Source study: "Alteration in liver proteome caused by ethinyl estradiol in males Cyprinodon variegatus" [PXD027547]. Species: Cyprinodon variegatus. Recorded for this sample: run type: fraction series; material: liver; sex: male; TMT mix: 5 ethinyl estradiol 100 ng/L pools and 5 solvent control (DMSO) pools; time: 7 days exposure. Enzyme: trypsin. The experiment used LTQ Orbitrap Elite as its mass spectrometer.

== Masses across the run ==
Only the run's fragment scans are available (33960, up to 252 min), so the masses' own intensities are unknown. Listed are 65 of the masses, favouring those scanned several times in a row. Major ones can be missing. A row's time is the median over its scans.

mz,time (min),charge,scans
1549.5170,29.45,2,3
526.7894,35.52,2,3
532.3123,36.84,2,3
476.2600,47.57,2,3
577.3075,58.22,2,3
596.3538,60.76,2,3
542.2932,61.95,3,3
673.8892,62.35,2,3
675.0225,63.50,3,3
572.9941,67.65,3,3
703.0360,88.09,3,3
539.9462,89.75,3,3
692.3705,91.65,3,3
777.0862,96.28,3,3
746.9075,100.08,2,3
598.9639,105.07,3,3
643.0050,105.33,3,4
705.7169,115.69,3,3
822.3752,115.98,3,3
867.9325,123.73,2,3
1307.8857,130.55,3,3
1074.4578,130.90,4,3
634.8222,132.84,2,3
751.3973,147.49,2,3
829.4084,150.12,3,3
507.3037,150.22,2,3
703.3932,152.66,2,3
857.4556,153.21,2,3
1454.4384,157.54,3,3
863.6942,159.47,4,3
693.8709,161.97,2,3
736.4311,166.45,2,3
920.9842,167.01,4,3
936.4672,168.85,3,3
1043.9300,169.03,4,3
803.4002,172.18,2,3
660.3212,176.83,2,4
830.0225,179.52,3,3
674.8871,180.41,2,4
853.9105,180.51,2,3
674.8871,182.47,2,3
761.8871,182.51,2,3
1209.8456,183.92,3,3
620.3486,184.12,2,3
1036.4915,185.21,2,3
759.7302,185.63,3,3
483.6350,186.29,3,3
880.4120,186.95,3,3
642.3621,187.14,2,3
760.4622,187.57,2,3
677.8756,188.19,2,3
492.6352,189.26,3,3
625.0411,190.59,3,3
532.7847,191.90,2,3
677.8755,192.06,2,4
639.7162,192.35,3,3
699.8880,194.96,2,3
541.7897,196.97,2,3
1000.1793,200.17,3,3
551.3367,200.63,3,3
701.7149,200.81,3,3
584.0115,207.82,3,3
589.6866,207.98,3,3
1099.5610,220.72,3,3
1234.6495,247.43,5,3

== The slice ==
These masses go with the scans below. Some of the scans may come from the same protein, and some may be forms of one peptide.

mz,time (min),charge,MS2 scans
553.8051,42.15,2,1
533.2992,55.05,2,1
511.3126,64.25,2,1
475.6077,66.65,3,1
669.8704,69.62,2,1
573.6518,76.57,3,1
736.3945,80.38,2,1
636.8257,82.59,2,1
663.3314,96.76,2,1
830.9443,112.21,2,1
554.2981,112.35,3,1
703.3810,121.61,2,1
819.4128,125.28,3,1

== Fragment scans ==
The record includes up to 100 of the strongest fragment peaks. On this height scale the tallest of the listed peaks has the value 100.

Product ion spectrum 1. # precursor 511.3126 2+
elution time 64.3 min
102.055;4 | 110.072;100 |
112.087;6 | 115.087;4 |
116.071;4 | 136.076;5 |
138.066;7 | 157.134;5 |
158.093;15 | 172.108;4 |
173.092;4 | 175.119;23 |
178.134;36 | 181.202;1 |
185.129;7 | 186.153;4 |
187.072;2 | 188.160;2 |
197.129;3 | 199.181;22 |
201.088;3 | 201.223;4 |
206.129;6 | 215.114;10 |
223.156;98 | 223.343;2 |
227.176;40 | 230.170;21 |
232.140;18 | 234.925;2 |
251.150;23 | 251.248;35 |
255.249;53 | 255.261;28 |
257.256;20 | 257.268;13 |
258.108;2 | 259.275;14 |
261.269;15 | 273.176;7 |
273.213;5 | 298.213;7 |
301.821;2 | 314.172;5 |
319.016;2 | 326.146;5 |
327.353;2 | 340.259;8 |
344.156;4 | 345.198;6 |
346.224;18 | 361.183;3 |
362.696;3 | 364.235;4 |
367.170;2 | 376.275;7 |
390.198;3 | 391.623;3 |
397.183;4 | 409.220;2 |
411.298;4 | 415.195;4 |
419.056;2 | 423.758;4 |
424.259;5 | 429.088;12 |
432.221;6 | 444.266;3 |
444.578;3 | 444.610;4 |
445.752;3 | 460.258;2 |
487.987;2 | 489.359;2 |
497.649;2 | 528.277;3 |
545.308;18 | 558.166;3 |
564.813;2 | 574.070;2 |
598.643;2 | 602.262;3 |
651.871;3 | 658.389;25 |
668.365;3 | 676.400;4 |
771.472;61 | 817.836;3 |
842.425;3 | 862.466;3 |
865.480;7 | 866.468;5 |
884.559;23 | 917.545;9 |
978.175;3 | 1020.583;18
ID: HIIILAEGR, probability 99%
Interpreted peaks: 102.055 = Imm-E | 110.072 = Imm-H | 112.087 = Imm-R-NH3 | 157.134 = internal LA-CO | 158.093 = y(1)-NH3 | 173.092 = internal AE-CO | 175.119 = y(1) | 185.129 = internal LA | 187.072 = internal EG | 199.181 = internal II-CO | 201.088 = internal AE | 215.114 = y(2)-NH3 | 223.156 = a(2) | 227.176 = internal II | 232.140 = y(2) | 251.150 = b(2) | 258.108 = internal AEG | 298.213 = internal ILA | 314.172 = internal LAE | 340.259 = internal III | 344.156 = y(3)-NH3 | 346.224 = b(3)-H2O | 361.183 = y(3) | 364.235 = b(3) | 411.298 = internal IILA | 415.195 = y(4)-NH3 | 424.259 = b(8)++ | 432.221 = y(4) | 528.277 = y(5)-NH3 | 545.308 = y(5) | 658.389 = y(6) | 771.472 = y(7) | 884.559 = y(8)

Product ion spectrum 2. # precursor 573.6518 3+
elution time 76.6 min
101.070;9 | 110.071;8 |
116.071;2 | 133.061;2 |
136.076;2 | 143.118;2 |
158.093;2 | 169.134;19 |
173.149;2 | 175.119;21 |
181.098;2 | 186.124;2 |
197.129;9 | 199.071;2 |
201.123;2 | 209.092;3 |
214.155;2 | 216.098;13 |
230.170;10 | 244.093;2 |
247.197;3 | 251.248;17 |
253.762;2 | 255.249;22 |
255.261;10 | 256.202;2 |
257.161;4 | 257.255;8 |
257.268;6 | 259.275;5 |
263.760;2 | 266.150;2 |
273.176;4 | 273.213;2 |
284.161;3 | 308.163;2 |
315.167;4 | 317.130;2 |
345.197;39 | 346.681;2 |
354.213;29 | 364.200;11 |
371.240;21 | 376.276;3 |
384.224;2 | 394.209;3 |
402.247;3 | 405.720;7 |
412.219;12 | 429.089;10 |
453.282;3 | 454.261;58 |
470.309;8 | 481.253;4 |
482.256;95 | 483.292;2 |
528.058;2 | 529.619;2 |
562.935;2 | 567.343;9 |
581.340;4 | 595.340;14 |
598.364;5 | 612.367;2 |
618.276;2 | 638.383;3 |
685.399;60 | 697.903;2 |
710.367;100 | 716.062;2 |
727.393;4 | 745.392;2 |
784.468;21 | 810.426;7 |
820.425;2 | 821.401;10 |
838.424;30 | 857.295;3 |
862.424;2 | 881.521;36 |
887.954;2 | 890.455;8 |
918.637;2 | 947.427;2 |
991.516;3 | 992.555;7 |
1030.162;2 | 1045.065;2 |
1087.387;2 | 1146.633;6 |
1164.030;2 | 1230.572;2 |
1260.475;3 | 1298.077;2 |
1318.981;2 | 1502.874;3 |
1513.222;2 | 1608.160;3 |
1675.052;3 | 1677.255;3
ID: (tmt)-DHLDQPVSQVPVR, probability 99%
Interpreted peaks: 101.070 = Imm-Q | 110.071 = Imm-H | 158.093 = y(1)-NH3 | 169.134 = internal PV-CO | 175.119 = y(1) | 186.124 = y(3)++ | 197.129 = internal PV | 216.098 = internal SQ | 230.170 = tag ion | 244.093 = internal DQ | 257.161 = y(2)-NH3 | 266.150 = internal PVS-H2O | 284.161 = internal PVS | 315.167 = internal VSQ | 345.197 = b(1) | 346.681 = b(4)-H2O++ | 354.213 = y(3)-NH3 | 371.240 = y(3) | 384.224 = y(7)-NH3++ | 412.219 = internal QPVS | 453.282 = y(4)-NH3 | 454.261 = a(2) | 470.309 = y(4) | 482.256 = b(2) | 567.343 = a(3) | 581.340 = y(5)-NH3 | 595.340 = b(3) | 598.364 = y(5) | 685.399 = y(6) | 710.367 = b(4) | 784.468 = y(7) | 810.426 = a(5) | 821.401 = b(5)-NH3 | 838.424 = b(5) | 881.521 = y(8) | 992.555 = y(9)-NH3

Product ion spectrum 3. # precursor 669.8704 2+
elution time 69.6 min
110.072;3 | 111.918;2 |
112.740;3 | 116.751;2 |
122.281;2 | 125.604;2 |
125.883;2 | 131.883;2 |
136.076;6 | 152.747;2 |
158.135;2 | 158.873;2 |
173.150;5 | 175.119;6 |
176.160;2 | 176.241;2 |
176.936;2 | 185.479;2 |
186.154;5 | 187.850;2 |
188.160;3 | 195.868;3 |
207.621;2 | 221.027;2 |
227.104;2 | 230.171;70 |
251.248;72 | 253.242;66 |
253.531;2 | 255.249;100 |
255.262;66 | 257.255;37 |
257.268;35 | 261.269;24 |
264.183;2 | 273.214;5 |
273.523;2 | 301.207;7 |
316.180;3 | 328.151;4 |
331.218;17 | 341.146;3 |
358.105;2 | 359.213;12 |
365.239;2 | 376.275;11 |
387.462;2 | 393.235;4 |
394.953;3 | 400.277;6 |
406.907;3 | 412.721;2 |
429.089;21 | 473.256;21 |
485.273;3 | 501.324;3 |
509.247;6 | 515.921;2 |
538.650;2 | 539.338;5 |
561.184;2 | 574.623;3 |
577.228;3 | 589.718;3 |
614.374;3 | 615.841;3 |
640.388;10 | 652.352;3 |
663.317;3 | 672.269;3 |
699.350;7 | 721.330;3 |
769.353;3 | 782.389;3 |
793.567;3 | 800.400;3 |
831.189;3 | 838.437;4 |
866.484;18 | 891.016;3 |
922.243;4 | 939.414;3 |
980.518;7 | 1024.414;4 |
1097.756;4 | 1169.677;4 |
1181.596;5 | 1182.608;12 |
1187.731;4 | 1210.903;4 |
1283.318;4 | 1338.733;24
ID: (tmt)-ENPETYK(tmt), probability 90%
Interpreted peaks: 136.076 = Imm-Y | 230.171 = tag ion | 331.218 = a(1) | 359.213 = b(1) | 376.275 = y(1) | 473.256 = b(2) | 539.338 = y(2) | 640.388 = y(3) | 699.350 = b(4) | 782.389 = b(5)-H2O | 800.400 = b(5) | 866.484 = y(5) | 980.518 = y(6) | 1338.733 = p

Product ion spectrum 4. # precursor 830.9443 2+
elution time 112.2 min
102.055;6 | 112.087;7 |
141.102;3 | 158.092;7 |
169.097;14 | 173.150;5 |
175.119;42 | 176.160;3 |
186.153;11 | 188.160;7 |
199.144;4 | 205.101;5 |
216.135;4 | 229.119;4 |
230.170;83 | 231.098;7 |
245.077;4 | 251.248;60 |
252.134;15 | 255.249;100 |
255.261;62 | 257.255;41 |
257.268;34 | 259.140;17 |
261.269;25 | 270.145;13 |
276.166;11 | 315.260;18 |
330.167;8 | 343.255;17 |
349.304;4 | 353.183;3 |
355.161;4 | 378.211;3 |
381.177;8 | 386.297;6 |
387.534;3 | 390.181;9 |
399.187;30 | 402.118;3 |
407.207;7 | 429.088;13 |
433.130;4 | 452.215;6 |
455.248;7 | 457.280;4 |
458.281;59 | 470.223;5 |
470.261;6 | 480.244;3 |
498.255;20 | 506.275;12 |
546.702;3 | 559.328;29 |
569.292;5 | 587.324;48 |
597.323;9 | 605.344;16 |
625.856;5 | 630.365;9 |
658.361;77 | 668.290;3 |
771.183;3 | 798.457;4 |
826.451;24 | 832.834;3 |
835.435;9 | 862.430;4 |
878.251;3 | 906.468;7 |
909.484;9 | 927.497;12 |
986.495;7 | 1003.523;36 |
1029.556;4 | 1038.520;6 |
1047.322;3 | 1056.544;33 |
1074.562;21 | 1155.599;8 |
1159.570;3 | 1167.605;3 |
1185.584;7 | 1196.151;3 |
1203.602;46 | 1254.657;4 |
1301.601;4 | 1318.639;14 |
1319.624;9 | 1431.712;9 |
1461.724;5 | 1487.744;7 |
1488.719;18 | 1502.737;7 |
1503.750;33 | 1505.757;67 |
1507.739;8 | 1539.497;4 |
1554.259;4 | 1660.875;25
ID: (tmt)-LDEAPATEVVMTR, probability 99%
Interpreted peaks: 102.055 = Imm-E | 112.087 = Imm-R-NH3 | 141.102 = internal AP-CO | 158.092 = y(1)-NH3 | 169.097 = internal AP | 175.119 = y(1) | 199.144 = internal VV | 229.119 = internal EV | 230.170 = tag ion | 231.098 = internal TE | 245.077 = internal DE | 252.134 = internal PAT-H2O | 259.140 = y(2)-NH3 | 270.145 = internal PAT | 276.166 = y(2) | 315.260 = a(1) | 330.167 = internal TEV | 343.255 = b(1) | 390.181 = y(3)-NH3 | 399.187 = internal PATE | 407.207 = y(3) | 458.281 = b(2) | 498.255 = internal PATEV | 506.275 = y(4) | 559.328 = a(3) | 587.324 = b(3) | 597.323 = internal PATEVV | 605.344 = y(5) | 630.365 = a(4) | 658.361 = b(4) | 798.457 = a(6) | 826.451 = b(6) | 835.435 = y(7) | 906.468 = y(8) | 909.484 = b(7)-H2O | 927.497 = b(7) | 986.495 = y(9)-NH3 | 1003.523 = y(9) | 1056.544 = b(8) | 1074.562 = y(10) | 1185.584 = y(11)-H2O | 1203.602 = y(11) | 1301.601 = y(12)-NH3 | 1318.639 = y(12) | 1660.875 = p

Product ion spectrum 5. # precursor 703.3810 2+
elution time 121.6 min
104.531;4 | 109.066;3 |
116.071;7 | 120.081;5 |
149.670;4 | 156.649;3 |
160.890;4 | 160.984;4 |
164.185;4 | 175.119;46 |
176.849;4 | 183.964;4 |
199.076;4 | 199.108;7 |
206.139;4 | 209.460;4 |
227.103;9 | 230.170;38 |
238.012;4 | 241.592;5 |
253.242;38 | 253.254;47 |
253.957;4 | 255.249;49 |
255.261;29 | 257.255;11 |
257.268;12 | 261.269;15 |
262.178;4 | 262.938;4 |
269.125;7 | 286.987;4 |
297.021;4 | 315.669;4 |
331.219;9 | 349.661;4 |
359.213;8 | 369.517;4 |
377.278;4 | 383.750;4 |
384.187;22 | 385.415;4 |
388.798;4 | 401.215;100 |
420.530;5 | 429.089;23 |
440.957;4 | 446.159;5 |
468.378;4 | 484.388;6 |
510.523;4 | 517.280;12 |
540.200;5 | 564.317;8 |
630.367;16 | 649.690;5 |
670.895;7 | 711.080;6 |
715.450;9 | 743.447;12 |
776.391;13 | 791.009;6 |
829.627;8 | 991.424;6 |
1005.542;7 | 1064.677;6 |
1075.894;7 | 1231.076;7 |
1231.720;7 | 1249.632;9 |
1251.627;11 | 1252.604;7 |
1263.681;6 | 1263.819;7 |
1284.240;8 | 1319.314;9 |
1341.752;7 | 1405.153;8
ID: (tmt)-ETGLLFDPER, probability 70%; alternatively something unlisted, probability 30%
Interpreted peaks: 120.081 = Imm-F | 175.119 = y(1) | 230.170 = tag ion | 331.219 = a(1) | 359.213 = b(1) | 384.187 = y(3)-NH3 | 401.215 = y(3) | 517.280 = b(3) | 630.367 = b(4) | 715.450 = a(5) | 743.447 = b(5) | 776.391 = y(6) | 1005.542 = b(7)

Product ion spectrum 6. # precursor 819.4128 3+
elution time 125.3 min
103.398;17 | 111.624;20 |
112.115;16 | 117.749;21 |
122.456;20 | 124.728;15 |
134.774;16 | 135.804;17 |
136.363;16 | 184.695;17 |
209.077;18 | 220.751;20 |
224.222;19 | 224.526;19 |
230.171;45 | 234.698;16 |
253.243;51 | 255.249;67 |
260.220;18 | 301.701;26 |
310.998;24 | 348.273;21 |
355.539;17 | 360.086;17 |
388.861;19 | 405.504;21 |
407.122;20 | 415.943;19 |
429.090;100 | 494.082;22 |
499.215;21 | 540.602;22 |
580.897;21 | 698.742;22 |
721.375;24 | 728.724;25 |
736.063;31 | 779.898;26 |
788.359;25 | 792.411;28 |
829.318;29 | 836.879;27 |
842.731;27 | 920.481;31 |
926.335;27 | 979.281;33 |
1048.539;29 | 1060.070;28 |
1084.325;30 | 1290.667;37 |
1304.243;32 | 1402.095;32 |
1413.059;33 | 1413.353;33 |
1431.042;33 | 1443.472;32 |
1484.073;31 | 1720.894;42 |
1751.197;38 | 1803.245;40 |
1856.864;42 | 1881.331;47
ID: (tmt)-FEGSAASESALEQAAK(tmt)EESG, probability 90%
Interpreted peaks: 230.171 = tag ion | 721.375 = b(5) | 792.411 = b(6) | 920.481 = y(7) | 1048.539 = y(8) | 1290.667 = y(10)

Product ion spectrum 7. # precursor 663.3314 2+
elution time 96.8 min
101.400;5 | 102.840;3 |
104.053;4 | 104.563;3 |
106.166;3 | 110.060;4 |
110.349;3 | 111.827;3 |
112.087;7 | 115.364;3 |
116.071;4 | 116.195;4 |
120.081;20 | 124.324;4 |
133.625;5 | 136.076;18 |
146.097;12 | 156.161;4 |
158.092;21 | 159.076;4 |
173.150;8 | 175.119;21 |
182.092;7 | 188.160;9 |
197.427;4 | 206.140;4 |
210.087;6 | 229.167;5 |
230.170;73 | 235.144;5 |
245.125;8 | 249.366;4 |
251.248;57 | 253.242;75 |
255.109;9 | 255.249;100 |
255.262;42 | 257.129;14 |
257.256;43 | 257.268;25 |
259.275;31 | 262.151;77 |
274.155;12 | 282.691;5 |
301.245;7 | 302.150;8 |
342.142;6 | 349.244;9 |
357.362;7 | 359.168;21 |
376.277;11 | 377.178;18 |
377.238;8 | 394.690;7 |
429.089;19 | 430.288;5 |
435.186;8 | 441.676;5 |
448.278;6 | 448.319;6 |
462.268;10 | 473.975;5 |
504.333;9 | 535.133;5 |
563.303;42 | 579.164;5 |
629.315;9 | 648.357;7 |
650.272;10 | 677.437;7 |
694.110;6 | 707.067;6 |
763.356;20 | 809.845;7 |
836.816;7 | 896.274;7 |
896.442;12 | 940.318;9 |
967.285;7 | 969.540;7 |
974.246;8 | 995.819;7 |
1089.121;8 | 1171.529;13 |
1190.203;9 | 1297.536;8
ID: (tmt)-FADLSADDSR, probability 99%
Interpreted peaks: 112.087 = Imm-R-NH3 | 120.081 = Imm-F | 158.092 = y(1)-NH3 | 175.119 = y(1) | 230.170 = tag ion | 245.125 = y(2)-NH3 | 262.151 = y(2) | 349.244 = a(1) | 359.168 = y(3)-H2O | 377.178 = y(3) | 377.238 = b(1) | 448.278 = b(2) | 563.303 = b(3) | 650.272 = y(6) | 763.356 = y(7)

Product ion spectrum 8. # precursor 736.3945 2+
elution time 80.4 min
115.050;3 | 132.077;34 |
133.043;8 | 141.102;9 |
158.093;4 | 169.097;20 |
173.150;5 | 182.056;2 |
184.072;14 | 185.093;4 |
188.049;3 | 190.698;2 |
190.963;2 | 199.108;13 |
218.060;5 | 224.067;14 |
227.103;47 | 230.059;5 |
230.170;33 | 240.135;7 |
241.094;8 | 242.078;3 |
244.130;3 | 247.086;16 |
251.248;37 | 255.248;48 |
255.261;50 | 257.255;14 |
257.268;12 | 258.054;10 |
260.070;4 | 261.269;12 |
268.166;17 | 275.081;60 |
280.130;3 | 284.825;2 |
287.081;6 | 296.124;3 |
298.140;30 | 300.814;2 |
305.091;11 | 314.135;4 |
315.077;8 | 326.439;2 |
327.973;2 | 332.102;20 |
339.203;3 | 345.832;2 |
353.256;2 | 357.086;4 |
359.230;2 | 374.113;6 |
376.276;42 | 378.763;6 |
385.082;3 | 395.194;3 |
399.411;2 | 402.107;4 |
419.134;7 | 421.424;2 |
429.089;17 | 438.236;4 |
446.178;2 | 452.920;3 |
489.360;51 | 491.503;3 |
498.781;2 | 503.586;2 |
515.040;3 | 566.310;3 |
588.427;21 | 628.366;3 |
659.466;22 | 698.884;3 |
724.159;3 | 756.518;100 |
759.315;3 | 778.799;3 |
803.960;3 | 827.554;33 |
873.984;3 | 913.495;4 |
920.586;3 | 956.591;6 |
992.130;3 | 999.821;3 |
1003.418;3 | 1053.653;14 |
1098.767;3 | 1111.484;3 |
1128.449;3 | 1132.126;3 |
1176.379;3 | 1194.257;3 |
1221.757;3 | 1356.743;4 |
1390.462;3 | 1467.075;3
ID: NC(cam)GSPEAPAVLK(tmt), probability 99%
Interpreted peaks: 133.043 = Imm-C(cam) | 230.170 = tag ion | 240.135 = internal APA | 247.086 = a(2) | 258.054 = b(2)-NH3 | 268.166 = internal PAV | 275.081 = b(2) | 280.130 = internal PEA-H2O | 287.081 = internal C(cam)GS-H2O | 296.124 = internal SPE-H2O | 298.140 = internal PEA | 305.091 = internal C(cam)GS | 314.135 = internal SPE | 315.077 = b(3)-NH3 | 332.102 = b(3) | 339.203 = internal APAV | 376.276 = y(1) | 395.194 = internal PEAP | 402.107 = b(4)-NH3 | 419.134 = b(4) | 489.360 = y(2) | 588.427 = y(3) | 659.466 = y(4) | 756.518 = y(5) | 827.554 = y(6) | 956.591 = y(7) | 1053.653 = y(8)

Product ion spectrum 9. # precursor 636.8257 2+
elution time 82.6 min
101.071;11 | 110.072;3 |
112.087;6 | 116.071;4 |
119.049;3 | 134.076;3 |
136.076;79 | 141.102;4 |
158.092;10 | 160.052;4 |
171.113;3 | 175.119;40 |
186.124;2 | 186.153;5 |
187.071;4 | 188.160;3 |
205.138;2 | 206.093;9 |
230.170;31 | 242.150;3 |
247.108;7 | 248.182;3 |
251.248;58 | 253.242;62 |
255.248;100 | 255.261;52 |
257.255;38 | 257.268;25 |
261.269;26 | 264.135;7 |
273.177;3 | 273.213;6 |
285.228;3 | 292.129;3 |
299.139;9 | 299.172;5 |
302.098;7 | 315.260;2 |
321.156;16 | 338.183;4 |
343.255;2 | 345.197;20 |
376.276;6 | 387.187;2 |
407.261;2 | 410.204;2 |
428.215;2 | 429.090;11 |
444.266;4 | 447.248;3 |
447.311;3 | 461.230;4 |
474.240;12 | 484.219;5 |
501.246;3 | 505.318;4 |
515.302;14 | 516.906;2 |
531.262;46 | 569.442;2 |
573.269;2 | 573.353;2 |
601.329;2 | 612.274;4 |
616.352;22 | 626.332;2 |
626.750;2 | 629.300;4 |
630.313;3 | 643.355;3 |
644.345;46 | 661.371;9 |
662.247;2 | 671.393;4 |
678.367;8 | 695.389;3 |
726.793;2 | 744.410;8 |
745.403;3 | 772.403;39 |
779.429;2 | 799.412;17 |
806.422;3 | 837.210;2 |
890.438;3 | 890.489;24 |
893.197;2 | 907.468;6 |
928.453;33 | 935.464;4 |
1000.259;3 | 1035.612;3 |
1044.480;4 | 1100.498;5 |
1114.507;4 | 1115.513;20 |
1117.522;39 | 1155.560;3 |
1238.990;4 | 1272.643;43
ID: (tmt)-DEGLQYYR, probability 99%
Interpreted peaks: 101.071 = Imm-Q | 112.087 = Imm-R-NH3 | 136.076 = Imm-Y | 158.092 = y(1)-NH3 | 175.119 = y(1) | 230.170 = tag ion | 299.172 = internal GLQ | 321.156 = y(2)-NH3 | 338.183 = y(2) | 345.197 = b(1) | 428.215 = internal EGLQ | 474.240 = b(2) | 484.219 = y(3)-NH3 | 501.246 = y(3) | 531.262 = b(3) | 612.274 = y(4)-NH3 | 616.352 = a(4) | 626.332 = b(4)-H2O | 629.300 = y(4) | 644.345 = b(4) | 744.410 = a(5) | 772.403 = b(5) | 799.412 = y(6) | 907.468 = a(6) | 928.453 = y(7) | 935.464 = b(6) | 1272.643 = p

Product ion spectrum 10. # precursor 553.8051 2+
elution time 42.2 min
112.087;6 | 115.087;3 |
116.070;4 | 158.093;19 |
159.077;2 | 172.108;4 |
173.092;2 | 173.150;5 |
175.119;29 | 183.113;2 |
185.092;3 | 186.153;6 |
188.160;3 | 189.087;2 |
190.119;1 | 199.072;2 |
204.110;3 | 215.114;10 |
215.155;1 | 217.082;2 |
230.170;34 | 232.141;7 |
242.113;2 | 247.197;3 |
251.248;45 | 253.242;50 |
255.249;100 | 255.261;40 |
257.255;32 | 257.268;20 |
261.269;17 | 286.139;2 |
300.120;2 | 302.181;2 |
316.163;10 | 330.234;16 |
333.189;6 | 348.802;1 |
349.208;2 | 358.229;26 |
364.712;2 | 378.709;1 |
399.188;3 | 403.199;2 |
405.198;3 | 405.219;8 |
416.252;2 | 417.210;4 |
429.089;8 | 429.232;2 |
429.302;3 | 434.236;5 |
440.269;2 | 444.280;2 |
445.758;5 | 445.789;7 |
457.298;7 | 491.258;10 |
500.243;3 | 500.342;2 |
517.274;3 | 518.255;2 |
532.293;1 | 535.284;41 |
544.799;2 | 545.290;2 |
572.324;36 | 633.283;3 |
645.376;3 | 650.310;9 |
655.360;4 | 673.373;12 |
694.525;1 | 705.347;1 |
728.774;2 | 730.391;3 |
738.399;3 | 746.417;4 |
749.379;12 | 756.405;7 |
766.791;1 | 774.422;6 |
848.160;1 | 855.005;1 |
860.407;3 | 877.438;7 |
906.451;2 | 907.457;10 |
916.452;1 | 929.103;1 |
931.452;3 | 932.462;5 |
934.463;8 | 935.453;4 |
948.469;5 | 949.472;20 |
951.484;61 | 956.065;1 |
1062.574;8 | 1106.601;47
ID: (tmt)-QVDTTTGR, probability 98%
Interpreted peaks: 112.087 = Imm-R-NH3 | 158.093 = y(1)-NH3 | 175.119 = y(1) | 215.114 = y(2)-NH3 | 230.170 = tag ion | 232.141 = y(2) | 316.163 = y(3)-NH3 | 330.234 = a(1) | 333.189 = y(3) | 358.229 = b(1) | 417.210 = y(4)-NH3 | 429.302 = a(2) | 434.236 = y(4) | 440.269 = b(2)-NH3 | 457.298 = b(2) | 517.274 = y(5)-H2O | 518.255 = y(5)-NH3 | 535.284 = y(5) | 544.799 = p-H2O++ | 545.290 = p-NH3++ | 572.324 = b(3) | 633.283 = y(6)-NH3 | 645.376 = a(4) | 650.310 = y(6) | 655.360 = b(4)-H2O | 673.373 = b(4) | 749.379 = y(7) | 756.405 = b(5)-H2O | 774.422 = b(5) | 1106.601 = p

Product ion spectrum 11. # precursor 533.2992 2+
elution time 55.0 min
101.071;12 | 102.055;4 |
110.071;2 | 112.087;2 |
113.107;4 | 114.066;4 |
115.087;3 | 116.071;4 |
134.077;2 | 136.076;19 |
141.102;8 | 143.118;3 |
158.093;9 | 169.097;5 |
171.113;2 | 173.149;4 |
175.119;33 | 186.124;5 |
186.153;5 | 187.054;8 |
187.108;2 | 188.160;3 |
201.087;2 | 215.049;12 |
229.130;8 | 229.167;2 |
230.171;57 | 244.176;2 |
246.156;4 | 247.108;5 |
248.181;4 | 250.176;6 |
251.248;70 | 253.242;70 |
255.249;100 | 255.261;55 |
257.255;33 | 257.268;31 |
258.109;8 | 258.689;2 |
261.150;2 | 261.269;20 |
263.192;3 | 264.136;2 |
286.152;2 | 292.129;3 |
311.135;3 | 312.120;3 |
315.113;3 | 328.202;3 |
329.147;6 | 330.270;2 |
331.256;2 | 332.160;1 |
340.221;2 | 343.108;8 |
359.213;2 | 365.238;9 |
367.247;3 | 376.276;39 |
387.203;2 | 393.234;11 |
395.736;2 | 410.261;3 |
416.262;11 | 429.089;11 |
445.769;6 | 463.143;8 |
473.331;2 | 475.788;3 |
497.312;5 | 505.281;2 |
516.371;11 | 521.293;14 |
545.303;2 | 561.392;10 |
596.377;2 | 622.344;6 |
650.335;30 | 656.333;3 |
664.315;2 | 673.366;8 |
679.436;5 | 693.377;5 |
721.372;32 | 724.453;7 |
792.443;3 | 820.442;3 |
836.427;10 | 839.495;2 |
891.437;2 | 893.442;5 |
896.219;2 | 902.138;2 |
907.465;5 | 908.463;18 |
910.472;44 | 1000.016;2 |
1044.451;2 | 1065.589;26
ID: (tmt)-YQEAVAR, probability 99%
Interpreted peaks: 101.071 = Imm-Q | 102.055 = Imm-E | 112.087 = Imm-R-NH3 | 136.076 = Imm-Y | 158.093 = y(1)-NH3 | 175.119 = y(1) | 229.130 = y(2)-NH3 | 230.171 = tag ion | 246.156 = y(2) | 328.202 = y(3)-NH3 | 365.238 = a(1) | 393.234 = b(1) | 416.262 = y(4) | 521.293 = b(2) | 545.303 = y(5) | 622.344 = a(3) | 650.335 = b(3) | 656.333 = y(6)-NH3 | 673.366 = y(6) | 693.377 = a(4) | 721.372 = b(4) | 792.443 = a(5) | 820.442 = b(5) | 1065.589 = p

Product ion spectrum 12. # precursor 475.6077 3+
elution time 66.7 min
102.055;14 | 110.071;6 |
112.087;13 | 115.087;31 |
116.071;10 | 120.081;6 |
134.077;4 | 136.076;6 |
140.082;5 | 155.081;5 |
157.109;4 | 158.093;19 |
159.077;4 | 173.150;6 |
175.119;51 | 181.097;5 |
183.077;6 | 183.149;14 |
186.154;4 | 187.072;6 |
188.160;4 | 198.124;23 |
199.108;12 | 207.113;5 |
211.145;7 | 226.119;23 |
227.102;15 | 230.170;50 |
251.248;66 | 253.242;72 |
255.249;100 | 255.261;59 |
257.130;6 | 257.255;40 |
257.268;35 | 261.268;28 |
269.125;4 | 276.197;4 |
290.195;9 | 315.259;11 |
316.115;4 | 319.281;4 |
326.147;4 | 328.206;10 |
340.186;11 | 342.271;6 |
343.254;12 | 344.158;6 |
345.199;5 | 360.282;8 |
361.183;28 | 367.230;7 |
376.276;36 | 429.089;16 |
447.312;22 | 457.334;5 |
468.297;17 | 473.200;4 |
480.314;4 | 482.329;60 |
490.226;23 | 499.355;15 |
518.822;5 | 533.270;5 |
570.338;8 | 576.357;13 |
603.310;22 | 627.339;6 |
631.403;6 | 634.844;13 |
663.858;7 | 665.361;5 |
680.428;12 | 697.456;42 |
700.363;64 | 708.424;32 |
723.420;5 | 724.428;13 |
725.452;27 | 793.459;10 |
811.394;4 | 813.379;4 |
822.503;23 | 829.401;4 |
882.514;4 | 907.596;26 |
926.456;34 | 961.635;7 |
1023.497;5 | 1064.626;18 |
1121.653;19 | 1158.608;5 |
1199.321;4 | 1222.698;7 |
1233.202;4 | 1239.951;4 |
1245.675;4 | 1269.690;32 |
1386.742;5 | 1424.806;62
ID: (tmt)-IRPEPLEGER, probability 99%
Interpreted peaks: 102.055 = Imm-E | 112.087 = Imm-R-NH3 | 157.109 = y(1)-H2O | 158.093 = y(1)-NH3 | 175.119 = y(1) | 181.097 = y(3)++ | 230.170 = tag ion | 290.195 = b(3)-NH3++ | 315.259 = a(1) | 316.115 = internal EGE | 340.186 = internal EPL | 343.254 = b(1) | 344.158 = y(3)-NH3 | 361.183 = y(3) | 468.297 = b(6)++ | 473.200 = y(4)-NH3 | 482.329 = b(2)-NH3 | 490.226 = y(4) | 499.355 = b(2) | 533.270 = y(9)-NH3++ | 603.310 = y(5) | 697.456 = a(4) | 700.363 = y(6) | 708.424 = b(4)-NH3 | 725.452 = b(4) | 811.394 = y(7)-H2O | 822.503 = b(5) | 829.401 = y(7) | 926.456 = y(8) | 1064.626 = b(7) | 1121.653 = b(8) | 1424.806 = p

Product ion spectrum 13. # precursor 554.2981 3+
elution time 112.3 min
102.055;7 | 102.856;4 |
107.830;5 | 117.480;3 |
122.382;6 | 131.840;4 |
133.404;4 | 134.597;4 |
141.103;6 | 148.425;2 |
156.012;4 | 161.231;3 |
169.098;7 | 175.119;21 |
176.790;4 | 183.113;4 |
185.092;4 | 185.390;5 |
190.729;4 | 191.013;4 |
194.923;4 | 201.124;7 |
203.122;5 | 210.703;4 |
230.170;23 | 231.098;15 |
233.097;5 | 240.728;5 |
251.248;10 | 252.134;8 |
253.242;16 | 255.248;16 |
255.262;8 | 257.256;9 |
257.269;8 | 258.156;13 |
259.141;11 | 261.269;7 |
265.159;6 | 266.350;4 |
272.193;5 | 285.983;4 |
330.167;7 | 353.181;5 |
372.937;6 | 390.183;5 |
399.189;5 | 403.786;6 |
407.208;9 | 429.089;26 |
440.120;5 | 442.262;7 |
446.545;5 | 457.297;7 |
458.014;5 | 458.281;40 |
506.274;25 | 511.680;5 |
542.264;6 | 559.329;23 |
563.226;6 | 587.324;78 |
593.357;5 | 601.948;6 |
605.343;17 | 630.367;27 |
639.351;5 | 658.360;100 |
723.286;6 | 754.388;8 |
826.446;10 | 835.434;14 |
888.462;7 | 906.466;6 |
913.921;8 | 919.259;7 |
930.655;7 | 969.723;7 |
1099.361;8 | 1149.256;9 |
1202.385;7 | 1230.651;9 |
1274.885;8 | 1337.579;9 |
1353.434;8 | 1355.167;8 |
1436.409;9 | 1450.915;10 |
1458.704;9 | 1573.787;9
Same neutral mass as scan 4, in a different charge state and at about the same time. The peaks in common include scan 4's b(4), b(6), y(1), y(3), y(4), y(5), y(7) and y(8).
ID: (tmt)-LDEAPATEVVMTR, probability 99%
Interpreted peaks: 102.055 = Imm-E | 141.103 = internal AP-CO | 169.098 = internal AP | 175.119 = y(1) | 230.170 = tag ion | 231.098 = internal TE | 233.097 = internal MT | 258.156 = y(2)-H2O | 259.141 = y(2)-NH3 | 330.167 = internal TEV | 390.183 = y(3)-NH3 | 399.189 = internal PATE | 407.208 = y(3) | 458.281 = b(2) | 506.274 = y(4) | 559.329 = a(3) | 587.324 = b(3) | 605.343 = y(5) | 630.367 = a(4) | 658.360 = b(4) | 826.446 = b(6) | 835.434 = y(7) | 888.462 = y(8)-H2O | 906.466 = y(8)

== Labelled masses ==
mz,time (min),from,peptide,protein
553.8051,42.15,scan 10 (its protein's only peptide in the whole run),(tmt)-QVDTTTGR,"5'-nucleotidase, cytosolic IIa (A0A3Q2DH82) (rests on one peptide)"
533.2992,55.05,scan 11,(tmt)-YQEAVAR,Acyl-CoA thioesterase 11 (A0A3Q2DA41)
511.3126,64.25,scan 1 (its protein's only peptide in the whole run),HIIILAEGR,adenosylhomocysteinase (A0A3Q2DK66) (rests on one peptide)
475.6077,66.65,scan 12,(tmt)-IRPEPLEGER,Acyl-CoA thioesterase 11 (A0A3Q2DA41)
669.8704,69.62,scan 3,(tmt)-ENPETYK(tmt),WW domain binding protein 11 (A0A3Q2ECC5)
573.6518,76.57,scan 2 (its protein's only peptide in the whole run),(tmt)-DHLDQPVSQVPVR,Alpha-2-macroglobulin bait region domain-containing protein (A0A3Q2CIB5) (rests on one peptide)
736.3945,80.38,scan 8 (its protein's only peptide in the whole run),NC(cam)GSPEAPAVLK(tmt),Ganglioside GM2 activator (A0A3Q2DX92) (rests on one peptide)
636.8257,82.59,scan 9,(tmt)-DEGLQYYR,Pyruvate dehydrogenase E1 component subunit alpha (A0A3Q2EC07)
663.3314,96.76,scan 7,(tmt)-FADLSADDSR,WW domain binding protein 11 (A0A3Q2ECC5)
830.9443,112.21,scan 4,(tmt)-LDEAPATEVVMTR,Pyruvate dehydrogenase E1 component subunit alpha (A0A3Q2EC07)
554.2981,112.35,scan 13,(tmt)-LDEAPATEVVMTR,Pyruvate dehydrogenase E1 component subunit alpha (A0A3Q2EC07)
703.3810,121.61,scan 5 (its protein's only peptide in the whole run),(tmt)-ETGLLFDPER (uncertain),"Aminopeptidase (A0A3Q2E2Z1), if the peptide is right (rests on one peptide)"
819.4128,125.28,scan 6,(tmt)-FEGSAASESALEQAAK(tmt)EESG,"VPS26, retromer complex component B (A0A3Q2CAP7)"

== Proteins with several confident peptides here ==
- Scans 3 and 7: 2 peptides of WW domain binding protein 11 (A0A3Q2ECC5). These scans cover residues 42-48 and 212-221 of its 465 residues.
- Scans 4, 9 and 13: 2 peptides of Pyruvate dehydrogenase E1 component subunit alpha (A0A3Q2EC07). These scans cover residues 46-66 of its 394 residues.
- Scans 11 and 12: 2 peptides of Acyl-CoA thioesterase 11 (A0A3Q2DA41). These scans cover residues 46-55 and 57-63 of its 316 residues.